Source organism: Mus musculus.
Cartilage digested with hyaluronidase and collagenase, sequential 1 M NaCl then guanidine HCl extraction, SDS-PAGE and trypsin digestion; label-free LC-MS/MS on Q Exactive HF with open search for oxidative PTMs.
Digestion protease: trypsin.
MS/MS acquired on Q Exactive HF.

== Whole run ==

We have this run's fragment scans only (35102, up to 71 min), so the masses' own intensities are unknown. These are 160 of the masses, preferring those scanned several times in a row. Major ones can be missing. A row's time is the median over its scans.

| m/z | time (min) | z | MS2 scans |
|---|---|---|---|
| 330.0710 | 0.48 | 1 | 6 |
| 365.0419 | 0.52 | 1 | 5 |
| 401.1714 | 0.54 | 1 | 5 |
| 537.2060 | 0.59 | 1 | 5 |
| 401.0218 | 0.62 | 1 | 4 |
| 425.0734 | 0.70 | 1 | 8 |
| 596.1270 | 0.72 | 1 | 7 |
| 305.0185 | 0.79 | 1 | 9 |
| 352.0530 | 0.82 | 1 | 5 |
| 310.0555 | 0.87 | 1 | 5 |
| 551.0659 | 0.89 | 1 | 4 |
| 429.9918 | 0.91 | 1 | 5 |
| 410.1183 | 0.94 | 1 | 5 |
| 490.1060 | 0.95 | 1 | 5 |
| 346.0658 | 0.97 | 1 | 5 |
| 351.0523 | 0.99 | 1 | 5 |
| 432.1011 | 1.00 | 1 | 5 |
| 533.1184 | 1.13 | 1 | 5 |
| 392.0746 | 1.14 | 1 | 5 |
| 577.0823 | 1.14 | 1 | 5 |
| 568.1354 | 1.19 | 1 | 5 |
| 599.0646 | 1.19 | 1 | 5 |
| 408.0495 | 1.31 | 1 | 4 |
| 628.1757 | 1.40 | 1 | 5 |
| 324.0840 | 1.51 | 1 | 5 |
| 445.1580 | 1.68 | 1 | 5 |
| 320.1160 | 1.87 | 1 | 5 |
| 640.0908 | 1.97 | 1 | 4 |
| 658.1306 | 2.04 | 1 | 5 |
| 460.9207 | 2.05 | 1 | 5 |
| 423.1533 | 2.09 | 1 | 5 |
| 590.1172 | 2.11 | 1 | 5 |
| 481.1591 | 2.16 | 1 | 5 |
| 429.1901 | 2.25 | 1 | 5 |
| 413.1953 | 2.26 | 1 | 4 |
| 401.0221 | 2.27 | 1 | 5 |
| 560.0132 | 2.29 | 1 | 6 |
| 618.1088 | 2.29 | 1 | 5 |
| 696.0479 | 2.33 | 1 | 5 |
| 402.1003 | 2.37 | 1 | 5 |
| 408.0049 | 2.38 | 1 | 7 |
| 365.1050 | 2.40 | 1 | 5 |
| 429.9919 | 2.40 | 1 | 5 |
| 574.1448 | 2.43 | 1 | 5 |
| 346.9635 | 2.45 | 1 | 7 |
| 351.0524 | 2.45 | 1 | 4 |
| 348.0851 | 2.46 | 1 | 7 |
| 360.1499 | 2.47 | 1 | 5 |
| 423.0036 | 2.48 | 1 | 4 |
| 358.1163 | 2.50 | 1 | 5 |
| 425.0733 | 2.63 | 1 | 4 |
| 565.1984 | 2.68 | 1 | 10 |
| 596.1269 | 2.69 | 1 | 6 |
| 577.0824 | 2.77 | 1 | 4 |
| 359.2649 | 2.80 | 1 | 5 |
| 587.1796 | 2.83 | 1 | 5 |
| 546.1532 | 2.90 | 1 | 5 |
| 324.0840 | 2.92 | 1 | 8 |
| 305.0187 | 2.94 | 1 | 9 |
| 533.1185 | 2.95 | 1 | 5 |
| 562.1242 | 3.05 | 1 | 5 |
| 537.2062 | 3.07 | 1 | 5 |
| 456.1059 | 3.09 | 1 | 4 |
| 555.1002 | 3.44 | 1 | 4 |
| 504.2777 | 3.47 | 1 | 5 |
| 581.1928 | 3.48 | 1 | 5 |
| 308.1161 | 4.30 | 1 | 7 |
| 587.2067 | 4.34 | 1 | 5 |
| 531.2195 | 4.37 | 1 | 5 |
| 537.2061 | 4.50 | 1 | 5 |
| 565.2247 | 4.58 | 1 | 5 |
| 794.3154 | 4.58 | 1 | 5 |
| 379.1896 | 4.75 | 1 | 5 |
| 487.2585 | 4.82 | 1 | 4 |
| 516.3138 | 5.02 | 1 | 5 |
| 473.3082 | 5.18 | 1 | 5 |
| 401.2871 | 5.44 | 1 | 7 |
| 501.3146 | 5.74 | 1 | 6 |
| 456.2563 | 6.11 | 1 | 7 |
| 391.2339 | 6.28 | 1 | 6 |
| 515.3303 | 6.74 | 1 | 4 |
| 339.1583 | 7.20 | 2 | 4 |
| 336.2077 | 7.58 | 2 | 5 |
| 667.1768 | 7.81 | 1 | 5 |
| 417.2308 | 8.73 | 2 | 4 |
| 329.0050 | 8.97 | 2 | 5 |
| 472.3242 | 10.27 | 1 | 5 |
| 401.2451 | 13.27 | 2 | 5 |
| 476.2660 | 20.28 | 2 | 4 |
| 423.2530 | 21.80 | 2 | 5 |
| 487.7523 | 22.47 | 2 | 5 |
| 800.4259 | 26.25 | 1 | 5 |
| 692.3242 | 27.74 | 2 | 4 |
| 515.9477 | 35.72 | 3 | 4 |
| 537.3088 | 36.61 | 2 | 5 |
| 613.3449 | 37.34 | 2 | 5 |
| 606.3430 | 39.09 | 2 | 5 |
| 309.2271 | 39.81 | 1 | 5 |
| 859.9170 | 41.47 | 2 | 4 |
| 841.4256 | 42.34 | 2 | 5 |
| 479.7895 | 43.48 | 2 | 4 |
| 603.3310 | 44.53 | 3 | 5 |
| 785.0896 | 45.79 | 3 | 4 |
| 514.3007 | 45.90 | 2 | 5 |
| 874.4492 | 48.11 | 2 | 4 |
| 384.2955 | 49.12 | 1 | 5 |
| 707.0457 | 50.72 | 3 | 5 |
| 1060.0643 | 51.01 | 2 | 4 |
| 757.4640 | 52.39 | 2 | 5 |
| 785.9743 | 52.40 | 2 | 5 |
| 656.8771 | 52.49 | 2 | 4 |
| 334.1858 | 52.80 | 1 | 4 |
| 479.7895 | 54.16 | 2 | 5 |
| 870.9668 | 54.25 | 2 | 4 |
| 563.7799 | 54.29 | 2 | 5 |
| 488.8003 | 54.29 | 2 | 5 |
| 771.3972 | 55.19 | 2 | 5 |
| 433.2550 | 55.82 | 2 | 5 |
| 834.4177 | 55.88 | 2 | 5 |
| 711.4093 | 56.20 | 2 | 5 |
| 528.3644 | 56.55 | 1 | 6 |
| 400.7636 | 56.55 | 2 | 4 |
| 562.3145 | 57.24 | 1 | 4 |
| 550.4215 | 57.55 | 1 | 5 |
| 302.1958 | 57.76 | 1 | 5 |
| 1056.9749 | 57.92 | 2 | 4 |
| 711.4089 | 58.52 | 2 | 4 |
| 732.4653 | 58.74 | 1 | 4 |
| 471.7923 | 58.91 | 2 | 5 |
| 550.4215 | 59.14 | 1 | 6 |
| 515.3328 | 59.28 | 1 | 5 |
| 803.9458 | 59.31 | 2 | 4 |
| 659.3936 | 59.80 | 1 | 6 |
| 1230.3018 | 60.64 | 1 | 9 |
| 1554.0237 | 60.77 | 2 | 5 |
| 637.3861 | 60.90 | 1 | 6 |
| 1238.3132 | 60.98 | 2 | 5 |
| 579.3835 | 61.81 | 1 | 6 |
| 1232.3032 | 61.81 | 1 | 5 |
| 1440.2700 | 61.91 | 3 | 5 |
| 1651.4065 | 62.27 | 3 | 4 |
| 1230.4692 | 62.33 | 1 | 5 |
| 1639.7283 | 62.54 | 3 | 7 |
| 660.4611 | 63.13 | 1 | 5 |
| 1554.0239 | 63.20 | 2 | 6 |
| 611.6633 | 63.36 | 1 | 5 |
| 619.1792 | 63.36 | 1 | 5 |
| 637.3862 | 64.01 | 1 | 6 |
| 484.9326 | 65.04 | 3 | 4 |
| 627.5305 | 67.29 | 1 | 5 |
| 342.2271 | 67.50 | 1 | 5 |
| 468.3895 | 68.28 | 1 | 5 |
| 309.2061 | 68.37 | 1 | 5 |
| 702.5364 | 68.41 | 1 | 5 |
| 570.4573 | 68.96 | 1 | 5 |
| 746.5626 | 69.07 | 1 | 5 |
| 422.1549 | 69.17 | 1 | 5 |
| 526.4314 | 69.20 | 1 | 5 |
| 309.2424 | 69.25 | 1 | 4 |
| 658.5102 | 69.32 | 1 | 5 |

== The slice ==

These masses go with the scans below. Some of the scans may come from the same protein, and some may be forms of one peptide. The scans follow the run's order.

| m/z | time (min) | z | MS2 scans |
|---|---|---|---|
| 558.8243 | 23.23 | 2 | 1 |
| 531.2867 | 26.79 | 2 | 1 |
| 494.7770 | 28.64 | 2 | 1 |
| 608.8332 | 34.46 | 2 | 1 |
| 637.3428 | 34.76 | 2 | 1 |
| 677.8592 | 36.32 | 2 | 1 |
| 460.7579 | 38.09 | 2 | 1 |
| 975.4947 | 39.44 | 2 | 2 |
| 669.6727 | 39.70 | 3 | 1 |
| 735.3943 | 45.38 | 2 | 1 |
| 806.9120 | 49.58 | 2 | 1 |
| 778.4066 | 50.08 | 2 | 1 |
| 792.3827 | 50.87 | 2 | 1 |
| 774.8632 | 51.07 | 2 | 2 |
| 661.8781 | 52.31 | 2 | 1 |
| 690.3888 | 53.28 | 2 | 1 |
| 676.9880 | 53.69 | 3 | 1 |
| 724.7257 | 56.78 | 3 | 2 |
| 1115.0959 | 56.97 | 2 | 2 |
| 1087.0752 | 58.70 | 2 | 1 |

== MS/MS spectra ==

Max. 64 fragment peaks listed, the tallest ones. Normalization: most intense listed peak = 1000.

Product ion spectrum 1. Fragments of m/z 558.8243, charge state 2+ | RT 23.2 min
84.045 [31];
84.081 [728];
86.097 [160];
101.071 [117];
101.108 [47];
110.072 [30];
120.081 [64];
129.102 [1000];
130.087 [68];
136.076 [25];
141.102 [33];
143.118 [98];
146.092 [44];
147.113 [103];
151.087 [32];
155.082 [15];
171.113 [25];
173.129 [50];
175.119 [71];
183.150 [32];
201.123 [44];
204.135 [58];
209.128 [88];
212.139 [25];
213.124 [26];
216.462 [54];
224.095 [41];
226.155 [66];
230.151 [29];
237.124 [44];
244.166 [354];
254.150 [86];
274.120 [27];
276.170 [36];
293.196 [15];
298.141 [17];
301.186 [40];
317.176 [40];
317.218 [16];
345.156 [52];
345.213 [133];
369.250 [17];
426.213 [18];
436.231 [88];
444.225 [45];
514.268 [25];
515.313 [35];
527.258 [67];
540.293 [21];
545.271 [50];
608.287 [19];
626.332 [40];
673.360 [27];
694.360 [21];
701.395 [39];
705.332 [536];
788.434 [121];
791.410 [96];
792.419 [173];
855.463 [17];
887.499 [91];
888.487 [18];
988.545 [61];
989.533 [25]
Suggested sequence: KTVSWAVTPK (confidence 99%)
Protein: Pregnancy zone protein (Pzp, Q61838)
Fragment matches:
- 84.081: Imm-K-NH3
- 101.108: a1
- 129.102: y1-H2O
- 130.087: y1-NH3
- 147.113: y1
- 212.139: b2-H2O
- 213.124: b2-NH3
- 226.155: y2-H2O
- 230.151: b2
- 244.166: y2
- 345.156: int. SWA
- 345.213: y3
- 444.225: int. VSWA
- 515.313: y5
- 673.360: b6
- 701.395: y6
- 788.434: y7
- 855.463: b8-H2O
- 887.499: y8
- 988.545: y9

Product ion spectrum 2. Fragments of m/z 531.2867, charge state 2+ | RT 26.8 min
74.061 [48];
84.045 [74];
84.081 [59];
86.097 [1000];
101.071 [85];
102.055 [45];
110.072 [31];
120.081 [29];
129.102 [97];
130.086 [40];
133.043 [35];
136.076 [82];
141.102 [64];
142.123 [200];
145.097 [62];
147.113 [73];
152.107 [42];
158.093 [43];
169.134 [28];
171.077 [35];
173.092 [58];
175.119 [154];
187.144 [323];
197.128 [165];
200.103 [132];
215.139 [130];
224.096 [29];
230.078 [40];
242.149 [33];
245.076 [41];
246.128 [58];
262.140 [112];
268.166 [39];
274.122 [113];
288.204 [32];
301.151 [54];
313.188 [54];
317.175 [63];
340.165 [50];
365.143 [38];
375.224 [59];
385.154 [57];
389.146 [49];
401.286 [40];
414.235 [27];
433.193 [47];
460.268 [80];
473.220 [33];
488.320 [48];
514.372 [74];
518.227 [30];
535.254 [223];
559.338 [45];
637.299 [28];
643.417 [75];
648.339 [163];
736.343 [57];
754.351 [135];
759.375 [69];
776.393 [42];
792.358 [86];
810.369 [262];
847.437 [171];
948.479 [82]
Suggested sequence: ITAQIC[+57.0215]IDK (confidence 99%)
Protein: Collagen alpha-1(VI) chain (Col6a1, Q04857)
Fragment matches:
- 74.061: Imm-T
- 84.045: Imm-Q-NH3
- 84.081: Imm-K-NH3
- 86.097: Imm-L/I
- 101.071: Imm-Q
- 129.102: y1-H2O
- 130.086: y1-NH3
- 133.043: Imm-C(cam)
- 145.097: int. TA-CO
- 147.113: y1
- 173.092: int. TA
- 187.144: a2
- 197.128: b2-H2O
- 200.103: int. AQ
- 215.139: b2
- 242.149: int. QI
- 246.128: int. IC[+57.0215]-CO
- 262.140: y2
- 268.166: b3-H2O
- 274.122: int. IC[+57.0215]
- 301.151: int. TAQ
- 313.188: int. AQI
- 375.224: y3
- 389.146: int. C[+57.0215]ID
- 414.235: b4
- 473.220: int. AQIC[+57.0215]
- 518.227: y4-NH3
- 535.254: y4
- 648.339: y5
- 759.375: y6-NH3
- 776.393: y6
- 847.437: y7
- 948.479: y8

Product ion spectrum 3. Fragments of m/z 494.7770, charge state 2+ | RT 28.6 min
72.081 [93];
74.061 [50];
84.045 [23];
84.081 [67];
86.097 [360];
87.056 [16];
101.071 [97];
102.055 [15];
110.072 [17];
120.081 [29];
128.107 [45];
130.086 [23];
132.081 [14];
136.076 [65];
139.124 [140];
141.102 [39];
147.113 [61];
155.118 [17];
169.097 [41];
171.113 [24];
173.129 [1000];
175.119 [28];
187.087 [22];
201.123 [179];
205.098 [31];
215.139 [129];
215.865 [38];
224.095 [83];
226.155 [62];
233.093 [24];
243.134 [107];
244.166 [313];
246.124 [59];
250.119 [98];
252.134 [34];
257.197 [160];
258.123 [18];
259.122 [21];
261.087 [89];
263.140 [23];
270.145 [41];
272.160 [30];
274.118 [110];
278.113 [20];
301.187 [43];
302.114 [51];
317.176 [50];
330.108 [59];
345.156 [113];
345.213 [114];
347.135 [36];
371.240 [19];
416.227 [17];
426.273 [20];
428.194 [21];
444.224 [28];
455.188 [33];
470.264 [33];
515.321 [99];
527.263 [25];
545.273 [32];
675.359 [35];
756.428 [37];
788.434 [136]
Against scan 1, this peptide measures about 128.09 Da lighter. Shared peaks include scan 1's y1, y2, y3, y5 and y7. Shifted by that mass: scan 1's b6 to 545.273 (b5 here).
Suggested sequence: TVSWAVTPK (confidence 99%)
Protein: Pregnancy zone protein (Pzp, Q61838)
Fragment matches:
- 72.081: Imm-V
- 74.061: a1
- 84.081: Imm-K-NH3
- 130.086: y1-NH3
- 147.113: y1
- 171.113: int. AV
- 173.129: a2
- 201.123: b2
- 226.155: y2-H2O
- 244.166: y2
- 246.124: int. SW-CO
- 258.123: int. WA
- 270.145: b3-H2O
- 272.160: int. AVT
- 274.118: int. SW
- 345.156: int. SWA
- 345.213: y3
- 426.273: y4-H2O
- 444.224: int. VSWA
- 515.321: y5
- 527.263: b5-H2O
- 545.273: b5
- 788.434: y7

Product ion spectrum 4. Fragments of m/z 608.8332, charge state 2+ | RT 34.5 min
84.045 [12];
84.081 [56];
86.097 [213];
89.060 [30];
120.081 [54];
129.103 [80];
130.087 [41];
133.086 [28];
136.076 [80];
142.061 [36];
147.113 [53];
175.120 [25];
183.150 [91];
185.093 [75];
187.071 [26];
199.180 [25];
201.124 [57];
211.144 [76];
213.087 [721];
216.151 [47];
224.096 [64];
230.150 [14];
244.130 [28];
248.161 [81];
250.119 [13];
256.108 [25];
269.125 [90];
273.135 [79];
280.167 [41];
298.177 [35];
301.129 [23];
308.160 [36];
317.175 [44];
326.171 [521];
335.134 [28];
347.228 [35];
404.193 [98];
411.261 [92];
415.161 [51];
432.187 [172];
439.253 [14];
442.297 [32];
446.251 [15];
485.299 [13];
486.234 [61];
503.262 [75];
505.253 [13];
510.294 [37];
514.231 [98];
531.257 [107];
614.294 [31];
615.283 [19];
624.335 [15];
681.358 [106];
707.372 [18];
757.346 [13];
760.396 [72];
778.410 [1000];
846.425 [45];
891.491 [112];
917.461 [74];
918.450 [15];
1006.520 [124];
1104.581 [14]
Suggested sequence: LPDLPGNYVTK (confidence 99%)
Protein: Pregnancy zone protein (Pzp, Q61838)
Fragment matches:
- 84.081: Imm-K-NH3
- 86.097: Imm-L/I
- 129.103: y1-H2O
- 130.087: y1-NH3
- 136.076: Imm-Y
- 147.113: y1
- 183.150: a2
- 185.093: int. PD-CO
- 201.124: int. VT
- 211.144: b2
- 213.087: int. PD
- 230.150: y2-H2O
- 248.161: y2
- 269.125: int. PGN
- 298.177: a3
- 308.160: b3-H2O
- 326.171: b3
- 335.134: int. GNY
- 347.228: y3
- 411.261: a4
- 432.187: int. PGNY
- 439.253: b4
- 446.251: y8++
- 510.294: y4
- 531.257: int. PGNYV
- 624.335: y5
- 681.358: y6
- 707.372: b7
- 760.396: y7-H2O
- 778.410: y7
- 891.491: y8
- 1006.520: y9

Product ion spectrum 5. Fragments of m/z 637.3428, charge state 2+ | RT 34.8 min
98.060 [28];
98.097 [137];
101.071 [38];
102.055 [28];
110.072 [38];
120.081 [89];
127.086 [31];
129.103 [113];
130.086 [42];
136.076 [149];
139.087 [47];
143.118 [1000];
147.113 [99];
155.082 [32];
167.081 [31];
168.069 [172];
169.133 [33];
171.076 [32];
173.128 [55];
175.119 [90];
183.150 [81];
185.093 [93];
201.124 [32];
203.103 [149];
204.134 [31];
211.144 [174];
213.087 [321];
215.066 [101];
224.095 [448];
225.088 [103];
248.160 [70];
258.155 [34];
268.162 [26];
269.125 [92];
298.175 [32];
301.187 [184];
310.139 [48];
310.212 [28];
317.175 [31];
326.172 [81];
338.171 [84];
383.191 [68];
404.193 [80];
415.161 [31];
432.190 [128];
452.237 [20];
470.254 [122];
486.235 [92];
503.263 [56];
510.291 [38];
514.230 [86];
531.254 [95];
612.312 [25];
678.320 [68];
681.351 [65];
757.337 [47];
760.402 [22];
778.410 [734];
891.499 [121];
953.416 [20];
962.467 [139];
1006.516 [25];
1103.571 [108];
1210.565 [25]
Against scan 4, the neutral mass is about 57.02 Da heavier. The peaks in common include scan 4's y1, y2, y4, y6, y7, y8 and y9. Shifted by that mass: that scan's b2 to 268.162, b3 to 383.191.
Suggested sequence: [+57.0215]-LPDLPGNYVTK (confidence 90%)
Protein: Pregnancy zone protein (Pzp, Q61838)
Fragment matches:
- 129.103: y1-H2O
- 130.086: y1-NH3
- 136.076: Imm-Y
- 143.118: a1
- 147.113: y1
- 248.160: y2
- 268.162: b2
- 269.125: int. PGN
- 326.172: int. PDL
- 383.191: b3
- 432.190: int. PGNY
- 510.291: y4
- 531.254: int. PGNYV
- 681.351: y6
- 760.402: y7-H2O
- 778.410: y7
- 891.499: y8
- 1006.516: y9
- 1103.571: y10

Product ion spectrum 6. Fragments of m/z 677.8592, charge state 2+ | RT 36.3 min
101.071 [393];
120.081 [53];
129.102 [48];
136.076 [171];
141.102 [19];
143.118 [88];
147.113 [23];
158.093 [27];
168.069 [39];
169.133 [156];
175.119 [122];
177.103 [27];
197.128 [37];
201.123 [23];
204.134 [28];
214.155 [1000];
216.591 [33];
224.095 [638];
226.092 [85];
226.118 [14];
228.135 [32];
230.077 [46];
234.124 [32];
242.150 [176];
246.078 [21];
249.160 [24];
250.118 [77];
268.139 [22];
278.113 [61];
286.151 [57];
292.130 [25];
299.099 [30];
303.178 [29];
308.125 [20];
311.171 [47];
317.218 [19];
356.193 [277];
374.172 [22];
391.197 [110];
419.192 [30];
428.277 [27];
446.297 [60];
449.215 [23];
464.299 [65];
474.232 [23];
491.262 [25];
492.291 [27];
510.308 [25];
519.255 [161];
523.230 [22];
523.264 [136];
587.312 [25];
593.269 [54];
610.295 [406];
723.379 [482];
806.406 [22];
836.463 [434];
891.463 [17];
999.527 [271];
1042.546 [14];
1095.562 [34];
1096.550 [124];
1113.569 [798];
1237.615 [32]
Suggested sequence: [+57.0215]-AINYLISGYQR (confidence 70%)
Protein: Pregnancy zone protein (Pzp, Q61838), if the peptide is right
Fragment matches:
- 101.071: a1
- 136.076: Imm-Y
- 158.093: y1-NH3
- 175.119: y1
- 201.123: int. IS
- 214.155: a2
- 228.135: int. IN
- 242.150: b2
- 250.118: int. NY-CO
- 278.113: int. NY
- 286.151: y2-NH3
- 292.130: int. YQ
- 303.178: y2
- 308.125: int. SGY
- 356.193: b3
- 391.197: int. INY
- 449.215: y3-NH3
- 491.262: y8-H2O++
- 519.255: b4
- 523.264: y4
- 593.269: y5-NH3
- 610.295: y5
- 723.379: y6
- 836.463: y7
- 999.527: y8
- 1095.562: y9-H2O
- 1096.550: y9-NH3
- 1113.569: y9

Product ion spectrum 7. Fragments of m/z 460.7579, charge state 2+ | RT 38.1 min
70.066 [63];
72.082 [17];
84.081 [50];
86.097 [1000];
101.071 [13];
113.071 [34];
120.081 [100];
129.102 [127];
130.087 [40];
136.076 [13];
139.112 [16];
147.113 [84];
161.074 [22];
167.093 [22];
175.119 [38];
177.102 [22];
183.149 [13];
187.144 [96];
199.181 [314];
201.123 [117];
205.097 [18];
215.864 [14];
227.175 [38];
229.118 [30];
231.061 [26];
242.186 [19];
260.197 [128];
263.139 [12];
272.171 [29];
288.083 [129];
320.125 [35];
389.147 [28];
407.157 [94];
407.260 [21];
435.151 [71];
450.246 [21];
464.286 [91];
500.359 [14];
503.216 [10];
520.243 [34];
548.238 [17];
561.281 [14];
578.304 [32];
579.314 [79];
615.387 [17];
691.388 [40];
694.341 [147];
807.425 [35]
Suggested sequence: LLDDGFLK (confidence 99%)
Protein: Collagen alpha-1(VI) chain (Col6a1, Q04857)
Fragment matches:
- 84.081: Imm-K-NH3
- 86.097: Imm-L/I
- 120.081: Imm-F
- 129.102: y1-H2O
- 130.087: y1-NH3
- 147.113: y1
- 177.102: int. GF-CO
- 199.181: a2
- 201.123: int. LD-CO
- 205.097: int. GF
- 227.175: b2
- 229.118: int. LD
- 231.061: int. DD
- 242.186: y2-H2O
- 260.197: y2
- 288.083: int. DDG
- 320.125: int. DGF
- 435.151: int. DDGF
- 464.286: y4
- 579.314: y5
- 694.341: y6
- 807.425: y7

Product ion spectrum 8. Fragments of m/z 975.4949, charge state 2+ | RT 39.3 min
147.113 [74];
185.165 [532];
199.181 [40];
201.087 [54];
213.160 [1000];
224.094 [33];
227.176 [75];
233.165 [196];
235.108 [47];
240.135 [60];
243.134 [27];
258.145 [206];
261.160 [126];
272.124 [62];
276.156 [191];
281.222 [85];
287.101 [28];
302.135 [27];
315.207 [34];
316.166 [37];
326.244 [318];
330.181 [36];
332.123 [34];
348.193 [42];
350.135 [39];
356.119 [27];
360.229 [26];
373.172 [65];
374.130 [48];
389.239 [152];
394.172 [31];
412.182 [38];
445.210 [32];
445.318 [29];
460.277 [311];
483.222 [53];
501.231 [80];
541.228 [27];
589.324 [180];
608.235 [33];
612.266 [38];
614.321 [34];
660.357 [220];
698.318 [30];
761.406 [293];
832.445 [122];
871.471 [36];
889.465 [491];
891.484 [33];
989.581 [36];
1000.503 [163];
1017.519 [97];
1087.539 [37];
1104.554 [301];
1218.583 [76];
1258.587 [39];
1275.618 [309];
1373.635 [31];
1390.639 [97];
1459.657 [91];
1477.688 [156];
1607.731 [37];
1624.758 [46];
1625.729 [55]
Suggested sequence: VLLFSDGNSQGATAEAIEK (confidence 99%)
Protein: Collagen alpha-1(VI) chain (Col6a1, Q04857)
Fragment matches:
- 147.113: y1
- 185.165: a2
- 199.181: int. LL-CO
- 201.087: int. AE
- 213.160: b2
- 227.176: int. LL
- 233.165: int. LF-CO
- 235.108: int. FS
- 243.134: int. IE
- 258.145: y2-H2O
- 261.160: int. LF
- 272.124: int. AEA
- 276.156: y2
- 287.101: int. DGN
- 302.135: int. TAE
- 326.244: b3
- 330.181: int. LFS-H2O
- 332.123: int. FSD-H2O
- 348.193: int. LFS
- 350.135: int. FSD
- 373.172: int. ATAE
- 374.130: int. SDGN
- 389.239: y3
- 460.277: y4
- 589.324: y5
- 660.357: y6
- 761.406: y7
- 832.445: y8
- 889.465: y9
- 1000.503: y10-NH3
- 1017.519: y10
- 1104.554: y11
- 1258.587: y13-NH3
- 1275.618: y13
- 1390.639: y14
- 1459.657: y15-H2O
- 1477.688: y15
- 1607.731: y16-NH3
- 1624.758: y16

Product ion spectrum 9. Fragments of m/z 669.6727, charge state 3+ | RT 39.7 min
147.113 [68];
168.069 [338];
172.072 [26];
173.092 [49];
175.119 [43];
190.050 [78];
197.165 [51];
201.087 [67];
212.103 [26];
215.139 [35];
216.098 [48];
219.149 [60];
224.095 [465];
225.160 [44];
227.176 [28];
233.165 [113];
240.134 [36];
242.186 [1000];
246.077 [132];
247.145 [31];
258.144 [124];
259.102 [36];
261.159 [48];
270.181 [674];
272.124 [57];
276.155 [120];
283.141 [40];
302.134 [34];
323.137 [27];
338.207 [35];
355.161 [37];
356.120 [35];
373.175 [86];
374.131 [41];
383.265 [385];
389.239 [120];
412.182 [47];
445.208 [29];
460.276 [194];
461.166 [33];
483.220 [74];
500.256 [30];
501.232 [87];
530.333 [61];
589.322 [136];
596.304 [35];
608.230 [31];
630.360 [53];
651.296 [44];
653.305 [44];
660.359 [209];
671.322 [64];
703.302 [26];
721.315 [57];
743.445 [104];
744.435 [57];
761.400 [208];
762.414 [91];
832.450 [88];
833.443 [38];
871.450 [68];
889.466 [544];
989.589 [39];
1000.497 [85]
Compared with scan 8, this peptide measures about 57.02 Da heavier. The peaks in common include that scan's y2, y3, y4, y5, y6, y7, y8 and y9. Moved by the same mass: scan 8's b2 to 270.181, b3 to 383.265.
Suggested sequence: [+57.0215]-VLLFSDGNSQGATAEAIEK (confidence 75%)
Protein: Collagen alpha-1(VI) chain (Col6a1, Q04857), if the peptide is right
Fragment matches:
- 147.113: y1
- 172.072: int. GN
- 173.092: int. AT
- 201.087: int. AE
- 216.098: int. SQ
- 227.176: int. LL
- 233.165: int. LF-CO
- 242.186: a2
- 258.144: y2-H2O
- 259.102: int. GNS
- 261.159: int. LF
- 270.181: b2
- 272.124: int. AEA
- 276.155: y2
- 302.134: int. TAE
- 373.175: int. ATAE
- 374.131: int. SDGN
- 383.265: b3
- 389.239: y3
- 460.276: y4
- 500.256: y10-H2O++
- 530.333: b4
- 589.322: y5
- 660.359: y6
- 761.400: y7
- 832.450: y8
- 871.450: y9-H2O
- 889.466: y9
- 1000.497: y10-NH3

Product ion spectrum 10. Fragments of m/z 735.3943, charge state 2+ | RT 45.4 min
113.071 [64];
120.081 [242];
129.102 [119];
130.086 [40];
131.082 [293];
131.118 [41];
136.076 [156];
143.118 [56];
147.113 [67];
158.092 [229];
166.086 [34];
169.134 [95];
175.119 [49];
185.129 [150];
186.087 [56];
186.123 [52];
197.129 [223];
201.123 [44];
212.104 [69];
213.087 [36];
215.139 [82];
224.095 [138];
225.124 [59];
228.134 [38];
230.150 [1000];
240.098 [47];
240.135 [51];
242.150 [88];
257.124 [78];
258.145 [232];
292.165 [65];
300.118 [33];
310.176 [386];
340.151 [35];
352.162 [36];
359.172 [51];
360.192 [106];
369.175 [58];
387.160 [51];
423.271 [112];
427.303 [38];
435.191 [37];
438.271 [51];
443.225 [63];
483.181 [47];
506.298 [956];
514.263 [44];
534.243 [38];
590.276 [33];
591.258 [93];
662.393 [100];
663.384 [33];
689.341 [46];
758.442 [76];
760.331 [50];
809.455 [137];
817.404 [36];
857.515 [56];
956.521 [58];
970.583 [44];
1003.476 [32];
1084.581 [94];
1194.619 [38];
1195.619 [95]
Suggested sequence: [+57.0215]-TVQGAFFGVPVYK (confidence 65%)
Protein: Pregnancy zone protein (Pzp, Q61838), if the peptide is right
Fragment matches:
- 120.081: Imm-F
- 129.102: y1-H2O
- 130.086: y1-NH3
- 131.082: a1
- 136.076: Imm-Y
- 147.113: y1
- 158.092: int. QG-CO
- 169.134: int. VP-CO
- 186.087: int. QG
- 197.129: int. VP
- 228.134: int. VQ
- 230.150: a2
- 240.135: b2-H2O
- 257.124: int. QGA
- 258.145: b2
- 292.165: y2-H2O
- 310.176: y2
- 360.192: int. PVY
- 369.175: b3-NH3
- 443.225: b4
- 506.298: y4
- 514.263: b5
- 662.393: y6
- 809.455: y7
- 956.521: y8
- 1084.581: y10
- 1195.619: y11-NH3

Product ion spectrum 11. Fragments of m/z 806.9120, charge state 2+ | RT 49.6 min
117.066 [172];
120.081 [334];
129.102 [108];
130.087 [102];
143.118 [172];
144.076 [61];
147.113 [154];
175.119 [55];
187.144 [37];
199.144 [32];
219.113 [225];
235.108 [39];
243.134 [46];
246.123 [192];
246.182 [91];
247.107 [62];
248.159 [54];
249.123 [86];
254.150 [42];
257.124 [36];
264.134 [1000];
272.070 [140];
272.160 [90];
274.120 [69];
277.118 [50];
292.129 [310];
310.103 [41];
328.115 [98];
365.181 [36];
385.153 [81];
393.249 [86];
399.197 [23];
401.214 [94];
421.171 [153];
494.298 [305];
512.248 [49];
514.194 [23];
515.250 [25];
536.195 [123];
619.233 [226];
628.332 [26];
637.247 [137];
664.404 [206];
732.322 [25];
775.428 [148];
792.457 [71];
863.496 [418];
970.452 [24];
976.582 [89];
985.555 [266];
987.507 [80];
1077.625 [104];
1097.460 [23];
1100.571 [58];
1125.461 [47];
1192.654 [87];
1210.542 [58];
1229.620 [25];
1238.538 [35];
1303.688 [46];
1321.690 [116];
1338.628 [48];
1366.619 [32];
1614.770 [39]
Suggested sequence: [+57.0215]-SFEDTIAQGITFVK (confidence 75%)
Protein: Thioredoxin domain-containing protein 5 (Txndc5, Q91W90), if the peptide is right
Fragment matches:
- 117.066: a1
- 120.081: Imm-F
- 129.102: y1-H2O
- 130.087: y1-NH3
- 147.113: y1
- 246.182: y2
- 249.123: int. TF
- 254.150: int. GIT-H2O
- 257.124: int. AQG
- 264.134: a2
- 272.160: int. GIT
- 274.120: b2-H2O
- 277.118: int. FE
- 292.129: b2
- 393.249: y3
- 421.171: b3
- 494.298: y4
- 536.195: b4
- 619.233: b5-H2O
- 637.247: b5
- 664.404: y6
- 732.322: b6-H2O
- 775.428: y7-NH3
- 792.457: y7
- 863.496: y8
- 976.582: y9
- 1077.625: y10
- 1192.654: y11
- 1303.688: y12-H2O
- 1321.690: y12

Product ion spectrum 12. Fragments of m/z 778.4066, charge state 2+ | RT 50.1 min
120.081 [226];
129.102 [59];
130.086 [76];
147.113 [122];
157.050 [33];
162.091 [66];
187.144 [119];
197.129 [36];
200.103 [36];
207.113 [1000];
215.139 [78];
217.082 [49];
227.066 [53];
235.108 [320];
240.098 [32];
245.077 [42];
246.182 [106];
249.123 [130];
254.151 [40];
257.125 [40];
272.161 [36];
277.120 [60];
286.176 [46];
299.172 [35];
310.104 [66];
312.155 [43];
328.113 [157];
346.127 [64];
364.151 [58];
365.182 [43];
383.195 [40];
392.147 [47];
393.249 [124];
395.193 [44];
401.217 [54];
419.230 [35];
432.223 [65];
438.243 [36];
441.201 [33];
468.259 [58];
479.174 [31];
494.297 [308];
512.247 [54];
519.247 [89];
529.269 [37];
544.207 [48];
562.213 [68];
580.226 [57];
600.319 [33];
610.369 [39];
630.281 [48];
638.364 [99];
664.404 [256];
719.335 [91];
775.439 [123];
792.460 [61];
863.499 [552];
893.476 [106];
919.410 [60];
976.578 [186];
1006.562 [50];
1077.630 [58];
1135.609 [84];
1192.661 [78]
Suggested sequence: SFEDTIAQGITFVK (confidence 99%)
Protein: Thioredoxin domain-containing protein 5 (Txndc5, Q91W90)
Fragment matches:
- 120.081: Imm-F
- 129.102: y1-H2O
- 130.086: y1-NH3
- 147.113: y1
- 187.144: int. TI-CO
- 197.129: int. TI-H2O
- 200.103: int. AQ
- 207.113: a2
- 215.139: int. TI
- 217.082: int. DT
- 227.066: int. ED-H2O
- 235.108: b2
- 245.077: int. ED
- 246.182: y2
- 249.123: int. TF
- 254.151: int. GIT-H2O
- 257.125: int. AQG
- 272.161: int. GIT
- 277.120: int. FE
- 286.176: int. TIA
- 299.172: int. QGI
- 328.113: int. EDT-H2O
- 346.127: int. EDT
- 364.151: b3
- 392.147: int. FED
- 393.249: y3
- 419.230: int. GITF
- 479.174: b4
- 494.297: y4
- 562.213: b5-H2O
- 580.226: b5
- 664.404: y6
- 775.439: y7-NH3
- 792.460: y7
- 863.499: y8
- 976.578: y9
- 1077.630: y10
- 1192.661: y11

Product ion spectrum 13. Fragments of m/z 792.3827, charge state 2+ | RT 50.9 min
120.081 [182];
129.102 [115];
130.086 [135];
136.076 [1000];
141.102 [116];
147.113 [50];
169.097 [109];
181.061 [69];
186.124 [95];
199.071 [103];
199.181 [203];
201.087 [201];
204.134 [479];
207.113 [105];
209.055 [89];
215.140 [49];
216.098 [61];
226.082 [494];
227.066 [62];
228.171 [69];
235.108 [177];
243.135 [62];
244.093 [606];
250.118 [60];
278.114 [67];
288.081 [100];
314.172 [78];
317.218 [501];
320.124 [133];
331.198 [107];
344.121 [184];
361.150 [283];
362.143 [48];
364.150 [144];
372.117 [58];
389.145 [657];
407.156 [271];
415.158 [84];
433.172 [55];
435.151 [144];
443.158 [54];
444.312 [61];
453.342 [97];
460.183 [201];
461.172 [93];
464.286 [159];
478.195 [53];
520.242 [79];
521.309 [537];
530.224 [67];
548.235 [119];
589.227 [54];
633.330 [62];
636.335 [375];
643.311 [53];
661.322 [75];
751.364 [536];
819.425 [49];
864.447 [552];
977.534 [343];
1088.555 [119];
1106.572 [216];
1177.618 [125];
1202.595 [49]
Suggested sequence: no confident match

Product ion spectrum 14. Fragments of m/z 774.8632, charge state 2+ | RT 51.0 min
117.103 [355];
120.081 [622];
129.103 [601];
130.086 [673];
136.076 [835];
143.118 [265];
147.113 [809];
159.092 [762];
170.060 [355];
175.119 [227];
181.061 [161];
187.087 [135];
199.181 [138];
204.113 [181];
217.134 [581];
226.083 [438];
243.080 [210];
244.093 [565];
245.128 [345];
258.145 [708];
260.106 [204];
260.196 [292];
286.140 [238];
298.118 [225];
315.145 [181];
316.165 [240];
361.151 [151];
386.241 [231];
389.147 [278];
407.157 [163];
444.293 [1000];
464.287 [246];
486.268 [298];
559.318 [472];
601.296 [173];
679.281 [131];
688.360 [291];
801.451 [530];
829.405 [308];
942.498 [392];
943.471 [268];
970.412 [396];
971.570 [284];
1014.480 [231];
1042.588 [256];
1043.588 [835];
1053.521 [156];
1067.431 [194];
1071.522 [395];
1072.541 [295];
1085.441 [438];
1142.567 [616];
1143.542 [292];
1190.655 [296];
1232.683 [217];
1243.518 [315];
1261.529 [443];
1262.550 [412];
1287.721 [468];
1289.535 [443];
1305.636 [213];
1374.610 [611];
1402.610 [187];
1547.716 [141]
Compared with scan 7, the neutral mass is about 628.21 Da heavier. Shared peaks include that scan's y1, y2 and y4.
Suggested sequence: ENYAELLDDGFLK plus a sodium ion in place of a proton (+21.982 Da), site not determined (confidence 90%)
Protein: Collagen alpha-1(VI) chain (Col6a1, Q04857)
Fragment matches:
- 120.081: Imm-F
- 129.103: y1-H2O
- 130.086: y1-NH3
- 136.076: Imm-Y
- 147.113: y1
- 226.083: b2-H2O
- 244.093: b2
- 260.196: y2
- 389.147: b3-H2O
- 407.157: b3
- 464.287: y4
- 829.405: y7
- 942.498: y8
- 970.412: b8
- 1053.521: y9-H2O
- 1067.431: b9-H2O
- 1071.522: y9
- 1085.441: b9
- 1142.567: y10
- 1261.529: a11
- 1289.535: b11
- 1305.636: y11
- 1374.610: a12
- 1402.610: b12

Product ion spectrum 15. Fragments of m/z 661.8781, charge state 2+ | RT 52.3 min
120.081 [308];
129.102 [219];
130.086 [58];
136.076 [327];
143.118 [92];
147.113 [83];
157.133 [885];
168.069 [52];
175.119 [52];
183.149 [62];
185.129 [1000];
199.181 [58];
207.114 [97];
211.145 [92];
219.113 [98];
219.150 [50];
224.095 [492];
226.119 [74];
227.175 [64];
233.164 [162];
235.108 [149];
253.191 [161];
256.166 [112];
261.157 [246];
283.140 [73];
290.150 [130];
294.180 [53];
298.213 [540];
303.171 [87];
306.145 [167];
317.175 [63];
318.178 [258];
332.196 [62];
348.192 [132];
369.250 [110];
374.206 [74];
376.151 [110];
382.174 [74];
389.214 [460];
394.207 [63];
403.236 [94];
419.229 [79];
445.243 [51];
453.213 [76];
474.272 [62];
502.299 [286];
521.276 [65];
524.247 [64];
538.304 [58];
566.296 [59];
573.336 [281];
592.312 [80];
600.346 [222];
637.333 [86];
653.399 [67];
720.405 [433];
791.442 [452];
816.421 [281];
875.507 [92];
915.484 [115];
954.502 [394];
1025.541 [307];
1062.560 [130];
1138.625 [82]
Suggested sequence: ALLAYAFALAGNK (confidence 99%)
Protein: Pregnancy zone protein (Pzp, Q61838)
Fragment matches:
- 120.081: Imm-F
- 129.102: y1-H2O
- 130.086: y1-NH3
- 136.076: Imm-Y
- 147.113: y1
- 157.133: a2
- 185.129: b2
- 199.181: int. LL-CO
- 207.114: int. AY-CO
- 219.113: int. AF
- 227.175: int. LL
- 235.108: int. AY
- 256.166: int. ALA
- 261.157: y2
- 290.150: int. AFA
- 298.213: b3
- 306.145: int. AYA
- 318.178: y3
- 332.196: int. FAL
- 348.192: int. LAY
- 369.250: b4
- 382.174: int. YAF
- 389.214: y4
- 403.236: int. AFAL
- 419.229: int. LAYA
- 453.213: int. AYAF
- 502.299: y5
- 573.336: y6
- 720.405: y7
- 791.442: y8
- 954.502: y9
- 1025.541: y10
- 1138.625: y11

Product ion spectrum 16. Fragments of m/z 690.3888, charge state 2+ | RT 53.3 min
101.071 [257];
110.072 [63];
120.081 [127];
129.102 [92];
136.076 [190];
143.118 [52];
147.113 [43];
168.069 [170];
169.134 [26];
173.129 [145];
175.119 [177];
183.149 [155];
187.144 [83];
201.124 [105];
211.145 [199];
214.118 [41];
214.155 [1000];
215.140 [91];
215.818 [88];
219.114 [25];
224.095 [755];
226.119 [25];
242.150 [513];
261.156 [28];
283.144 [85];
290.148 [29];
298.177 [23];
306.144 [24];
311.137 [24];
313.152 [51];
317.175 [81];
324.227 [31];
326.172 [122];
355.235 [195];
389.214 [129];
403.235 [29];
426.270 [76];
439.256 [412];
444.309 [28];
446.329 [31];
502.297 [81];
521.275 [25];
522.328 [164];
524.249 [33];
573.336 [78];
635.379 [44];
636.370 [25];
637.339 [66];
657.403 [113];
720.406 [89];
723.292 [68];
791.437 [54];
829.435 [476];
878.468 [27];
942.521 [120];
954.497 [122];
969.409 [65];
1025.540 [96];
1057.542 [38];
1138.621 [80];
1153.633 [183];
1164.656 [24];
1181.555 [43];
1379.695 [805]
Relative to scan 15, the neutral mass is about 57.02 Da heavier. The peaks in common include that scan's y4, y5, y6, y7, y8, y9, y10 and y11. Moved by the same mass: scan 15's b2 to 242.150, b3 to 355.235, b4 to 426.270.
Suggested sequence: [+57.0215]-ALLAYAFALAGNK (confidence 65%)
Protein: Pregnancy zone protein (Pzp, Q61838), if the peptide is right
Fragment matches:
- 101.071: a1
- 120.081: Imm-F
- 129.102: y1-H2O
- 136.076: Imm-Y
- 147.113: y1
- 214.155: a2
- 242.150: b2
- 261.156: y2
- 290.148: int. AFA
- 306.144: int. AYA
- 355.235: b3
- 389.214: y4
- 403.235: int. AFAL
- 426.270: b4
- 502.297: y5
- 573.336: y6
- 720.406: y7
- 791.437: y8
- 878.468: b8
- 954.497: y9
- 1025.540: y10
- 1138.621: y11

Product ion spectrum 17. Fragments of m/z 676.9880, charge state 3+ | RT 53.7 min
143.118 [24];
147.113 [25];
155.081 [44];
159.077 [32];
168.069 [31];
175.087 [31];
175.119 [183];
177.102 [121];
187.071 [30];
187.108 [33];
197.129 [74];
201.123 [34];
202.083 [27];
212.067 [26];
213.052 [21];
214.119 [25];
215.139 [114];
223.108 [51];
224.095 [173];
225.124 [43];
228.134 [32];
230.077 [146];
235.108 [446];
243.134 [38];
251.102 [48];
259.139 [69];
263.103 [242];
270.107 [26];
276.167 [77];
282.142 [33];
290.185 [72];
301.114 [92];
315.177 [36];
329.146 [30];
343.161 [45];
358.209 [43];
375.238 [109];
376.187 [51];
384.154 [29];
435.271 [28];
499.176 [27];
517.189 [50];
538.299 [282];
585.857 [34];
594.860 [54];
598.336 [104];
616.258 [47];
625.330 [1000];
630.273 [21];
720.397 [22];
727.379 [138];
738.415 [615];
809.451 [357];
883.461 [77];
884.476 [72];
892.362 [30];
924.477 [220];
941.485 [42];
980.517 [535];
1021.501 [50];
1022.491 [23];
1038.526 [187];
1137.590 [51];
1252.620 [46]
Suggested sequence: DFINDATDVNDALSYVTR (confidence 99%)
Protein: Collagen alpha-1(VI) chain (Col6a1, Q04857)
Fragment matches:
- 159.077: int. DA-CO
- 175.119: y1
- 187.071: int. DA
- 201.123: int. LS
- 202.083: int. ND-CO
- 214.119: int. VN
- 223.108: int. SY-CO
- 228.134: int. IN
- 230.077: int. ND
- 235.108: a2
- 251.102: int. SY
- 259.139: y2-NH3
- 263.103: b2
- 276.167: y2
- 301.114: int. NDA
- 329.146: int. DVN
- 343.161: int. IND
- 358.209: y3-NH3
- 375.238: y3
- 376.187: b3
- 538.299: y4
- 625.330: y5
- 720.397: y6-H2O
- 738.415: y6
- 809.451: y7
- 892.362: b8
- 924.477: y8
- 1021.501: y9-NH3
- 1038.526: y9
- 1137.590: y10
- 1252.620: y11

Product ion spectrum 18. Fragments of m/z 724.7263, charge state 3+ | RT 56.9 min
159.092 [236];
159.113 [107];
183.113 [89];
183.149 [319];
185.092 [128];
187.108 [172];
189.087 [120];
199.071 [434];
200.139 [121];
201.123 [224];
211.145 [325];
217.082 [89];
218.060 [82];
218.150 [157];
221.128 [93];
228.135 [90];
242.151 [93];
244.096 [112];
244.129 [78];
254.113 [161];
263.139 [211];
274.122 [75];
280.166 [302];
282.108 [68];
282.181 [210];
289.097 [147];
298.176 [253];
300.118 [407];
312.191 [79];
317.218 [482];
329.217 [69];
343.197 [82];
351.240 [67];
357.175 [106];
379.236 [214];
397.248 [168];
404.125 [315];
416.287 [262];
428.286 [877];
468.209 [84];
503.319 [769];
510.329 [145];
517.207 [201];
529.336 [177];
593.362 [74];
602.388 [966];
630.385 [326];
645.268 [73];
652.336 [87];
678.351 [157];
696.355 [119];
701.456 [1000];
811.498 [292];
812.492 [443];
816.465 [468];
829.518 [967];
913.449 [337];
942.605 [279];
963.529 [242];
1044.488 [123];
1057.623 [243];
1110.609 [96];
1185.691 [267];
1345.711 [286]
Suggested sequence: DTTPLSVLC[+57.0215]GADIQVVSVGIK (confidence 99%)
Protein: Collagen alpha-1(VI) chain (Col6a1, Q04857)
Fragment matches:
- 159.113: y3++
- 183.113: int. LS-H2O
- 183.149: int. PL-CO
- 187.108: int. SV
- 189.087: a2
- 199.071: b2-H2O
- 200.139: int. QV-CO
- 201.123: int. LS
- 211.145: int. PL
- 217.082: b2
- 218.060: int. C[+57.0215]G
- 228.135: int. QV
- 242.151: int. IQ
- 244.129: int. SVG
- 274.122: int. LC[+57.0215]
- 280.166: int. PLS-H2O
- 289.097: int. C[+57.0215]GA
- 298.176: int. PLS
- 300.118: b3-H2O
- 312.191: int. TPL
- 317.218: y3
- 343.197: int. VSVG
- 357.175: int. DIQ
- 397.248: int. PLSV
- 404.125: int. C[+57.0215]GAD
- 416.287: y4
- 503.319: y5
- 510.329: int. PLSVL
- 602.388: y6
- 696.355: b7-H2O
- 701.456: y7
- 811.498: y8-H2O
- 812.492: y8-NH3
- 829.518: y8
- 942.605: y9
- 1057.623: y10
- 1185.691: y12
- 1345.711: y13

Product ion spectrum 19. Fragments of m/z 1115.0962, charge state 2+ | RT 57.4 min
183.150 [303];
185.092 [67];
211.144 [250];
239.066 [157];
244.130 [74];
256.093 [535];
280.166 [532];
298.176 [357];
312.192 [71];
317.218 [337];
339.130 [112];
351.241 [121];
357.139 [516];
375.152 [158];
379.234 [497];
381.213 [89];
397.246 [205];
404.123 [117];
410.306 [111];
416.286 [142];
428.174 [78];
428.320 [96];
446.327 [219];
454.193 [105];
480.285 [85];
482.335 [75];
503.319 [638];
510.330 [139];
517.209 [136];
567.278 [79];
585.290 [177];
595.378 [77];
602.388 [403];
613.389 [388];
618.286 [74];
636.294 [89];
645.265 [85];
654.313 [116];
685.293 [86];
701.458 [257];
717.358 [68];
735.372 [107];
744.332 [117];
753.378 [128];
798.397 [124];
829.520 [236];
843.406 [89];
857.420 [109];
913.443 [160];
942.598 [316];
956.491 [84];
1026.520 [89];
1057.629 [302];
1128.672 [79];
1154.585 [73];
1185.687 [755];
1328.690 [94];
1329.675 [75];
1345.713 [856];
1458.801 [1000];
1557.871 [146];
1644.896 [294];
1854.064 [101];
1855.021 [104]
Against scan 18, this peptide measures about 57.02 Da heavier. Shared peaks include scan 18's y5, y6, y7, y8, y9, y10, y12 and y13.
Suggested sequence: [+57.0215]-DTTPLSVLC[+57.0215]GADIQVVSVGIK (confidence 55%); or D[+57.0215]TTPLSVLC[+57.0215]GADIQVVSVGIK (confidence 10%)
Protein: Collagen alpha-1(VI) chain (Col6a1, Q04857), if the peptide is right
Fragment matches (first sequence):
- 183.150: int. PL-CO
- 211.144: int. PL
- 244.130: int. SVG
- 256.093: b2-H2O
- 280.166: int. PLS-H2O
- 298.176: int. PLS
- 312.192: int. TPL
- 317.218: y3
- 357.139: b3-H2O
- 375.152: b3
- 397.246: int. PLSV
- 404.123: int. C[+57.0215]GAD
- 416.286: y4
- 454.193: b4-H2O
- 503.319: y5
- 510.330: int. PLSVL
- 567.278: b5-H2O
- 585.290: b5
- 602.388: y6
- 654.313: b6-H2O
- 701.458: y7
- 753.378: b7-H2O
- 829.520: y8
- 942.598: y9
- 1057.629: y10
- 1128.672: y11
- 1185.687: y12
- 1328.690: y13-NH3
- 1345.713: y13
- 1458.801: y14
- 1557.871: y15
- 1644.896: y16

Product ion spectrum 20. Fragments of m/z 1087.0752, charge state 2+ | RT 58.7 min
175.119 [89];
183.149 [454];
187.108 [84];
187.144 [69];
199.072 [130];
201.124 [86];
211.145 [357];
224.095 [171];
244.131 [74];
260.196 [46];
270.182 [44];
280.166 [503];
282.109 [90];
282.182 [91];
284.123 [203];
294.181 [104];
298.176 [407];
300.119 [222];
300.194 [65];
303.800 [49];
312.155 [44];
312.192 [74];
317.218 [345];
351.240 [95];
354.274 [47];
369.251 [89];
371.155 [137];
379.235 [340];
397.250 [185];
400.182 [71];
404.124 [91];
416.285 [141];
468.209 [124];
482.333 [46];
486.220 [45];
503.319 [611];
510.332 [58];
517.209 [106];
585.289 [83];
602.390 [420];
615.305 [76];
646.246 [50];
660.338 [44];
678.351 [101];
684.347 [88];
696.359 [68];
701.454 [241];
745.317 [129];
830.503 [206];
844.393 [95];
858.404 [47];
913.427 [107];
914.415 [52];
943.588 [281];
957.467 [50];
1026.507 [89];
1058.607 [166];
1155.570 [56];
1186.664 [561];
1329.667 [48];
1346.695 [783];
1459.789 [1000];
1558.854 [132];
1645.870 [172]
Compared with scan 18, this peptide measures about 0.98 Da heavier. Recurring here: scan 18's y3, y4, y5, y6 and y7. Shifted by that mass: that scan's y8 to 830.503, y9 to 943.588, y10 to 1058.607, y12 to 1186.664, y13 to 1346.695.
Suggested sequence: DTTPLSVLC[+57.0215]GADIQ[+0.9840]VVSVGIK (confidence 99%)
Protein: Collagen alpha-1(VI) chain (Col6a1, Q04857)
Fragment matches:
- 183.149: int. PL-CO
- 187.108: int. SV
- 199.072: b2-H2O
- 201.124: int. LS
- 211.145: int. PL
- 244.131: int. SVG
- 260.196: y2
- 270.182: int. VGI
- 280.166: int. PLS-H2O
- 294.181: int. TPL-H2O
- 298.176: int. PLS
- 300.119: b3-H2O
- 300.194: y3-NH3
- 312.192: int. TPL
- 317.218: y3
- 404.124: int. C[+57.0215]GAD
- 416.285: y4
- 503.319: y5
- 510.332: int. PLSVL
- 602.390: y6
- 615.305: b6
- 696.359: b7-H2O
- 701.454: y7
- 830.503: y8
- 943.588: y9
- 1026.507: b10-H2O
- 1058.607: y10
- 1186.664: y12
- 1329.667: y13-NH3
- 1346.695: y13
- 1459.789: y14
- 1558.854: y15
- 1645.870: y16

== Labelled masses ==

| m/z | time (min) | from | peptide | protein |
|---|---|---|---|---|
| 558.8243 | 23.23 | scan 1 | KTVSWAVTPK | Pzp |
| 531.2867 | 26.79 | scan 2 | ITAQIC[+57.0215]IDK | Col6a1 |
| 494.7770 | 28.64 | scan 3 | TVSWAVTPK | Pzp |
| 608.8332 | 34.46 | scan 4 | LPDLPGNYVTK | Pzp |
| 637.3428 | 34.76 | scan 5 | [+57.0215]-LPDLPGNYVTK | Pzp |
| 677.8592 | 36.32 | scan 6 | [+57.0215]-AINYLISGYQR (uncertain) | Pzp, if the peptide is right |
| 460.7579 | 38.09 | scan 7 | LLDDGFLK | Col6a1 |
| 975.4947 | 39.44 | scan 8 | VLLFSDGNSQGATAEAIEK | Col6a1 |
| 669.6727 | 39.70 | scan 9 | [+57.0215]-VLLFSDGNSQGATAEAIEK (uncertain) | Col6a1, if the peptide is right |
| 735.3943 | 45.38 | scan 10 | [+57.0215]-TVQGAFFGVPVYK (uncertain) | Pzp, if the peptide is right |
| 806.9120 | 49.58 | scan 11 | [+57.0215]-SFEDTIAQGITFVK (uncertain) | Txndc5, if the peptide is right |
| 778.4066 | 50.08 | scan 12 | SFEDTIAQGITFVK | Txndc5 |
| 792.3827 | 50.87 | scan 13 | unknown | - |
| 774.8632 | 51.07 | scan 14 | ENYAELLDDGFLK with a sodium ion in place of a proton (+21.982 Da) (unlocalised) | Col6a1 |
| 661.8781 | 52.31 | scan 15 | ALLAYAFALAGNK | Pzp |
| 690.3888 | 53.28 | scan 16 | [+57.0215]-ALLAYAFALAGNK (uncertain) | Pzp, if the peptide is right |
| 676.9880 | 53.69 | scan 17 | DFINDATDVNDALSYVTR | Col6a1 |
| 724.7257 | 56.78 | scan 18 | DTTPLSVLC[+57.0215]GADIQVVSVGIK | Col6a1 |
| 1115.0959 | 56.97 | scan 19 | [+57.0215]-DTTPLSVLC[+57.0215]GADIQVVSVGIK (uncertain) | Col6a1, if the peptide is right |
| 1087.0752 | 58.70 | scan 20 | DTTPLSVLC[+57.0215]GADIQ[+0.9840]VVSVGIK | Col6a1 |

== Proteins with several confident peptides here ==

- Scans 1, 3, 4, 5 and 15: 4 peptides of Pregnancy zone protein (Pzp, Q61838). These scans cover residues 866-875, 1160-1172 and 1323-1333 of its 1495 residues. Scans 6, 10 and 16 may belong here too.
- Scans 2, 7, 8, 14, 17, 18 and 20: 6 peptides of Collagen alpha-1(VI) chain (Col6a1, Q04857). These scans cover residues 736-756, 788-800, 802-810, 905-922 and 936-954 of its 1025 residues. Scans 9 and 19 may belong here too.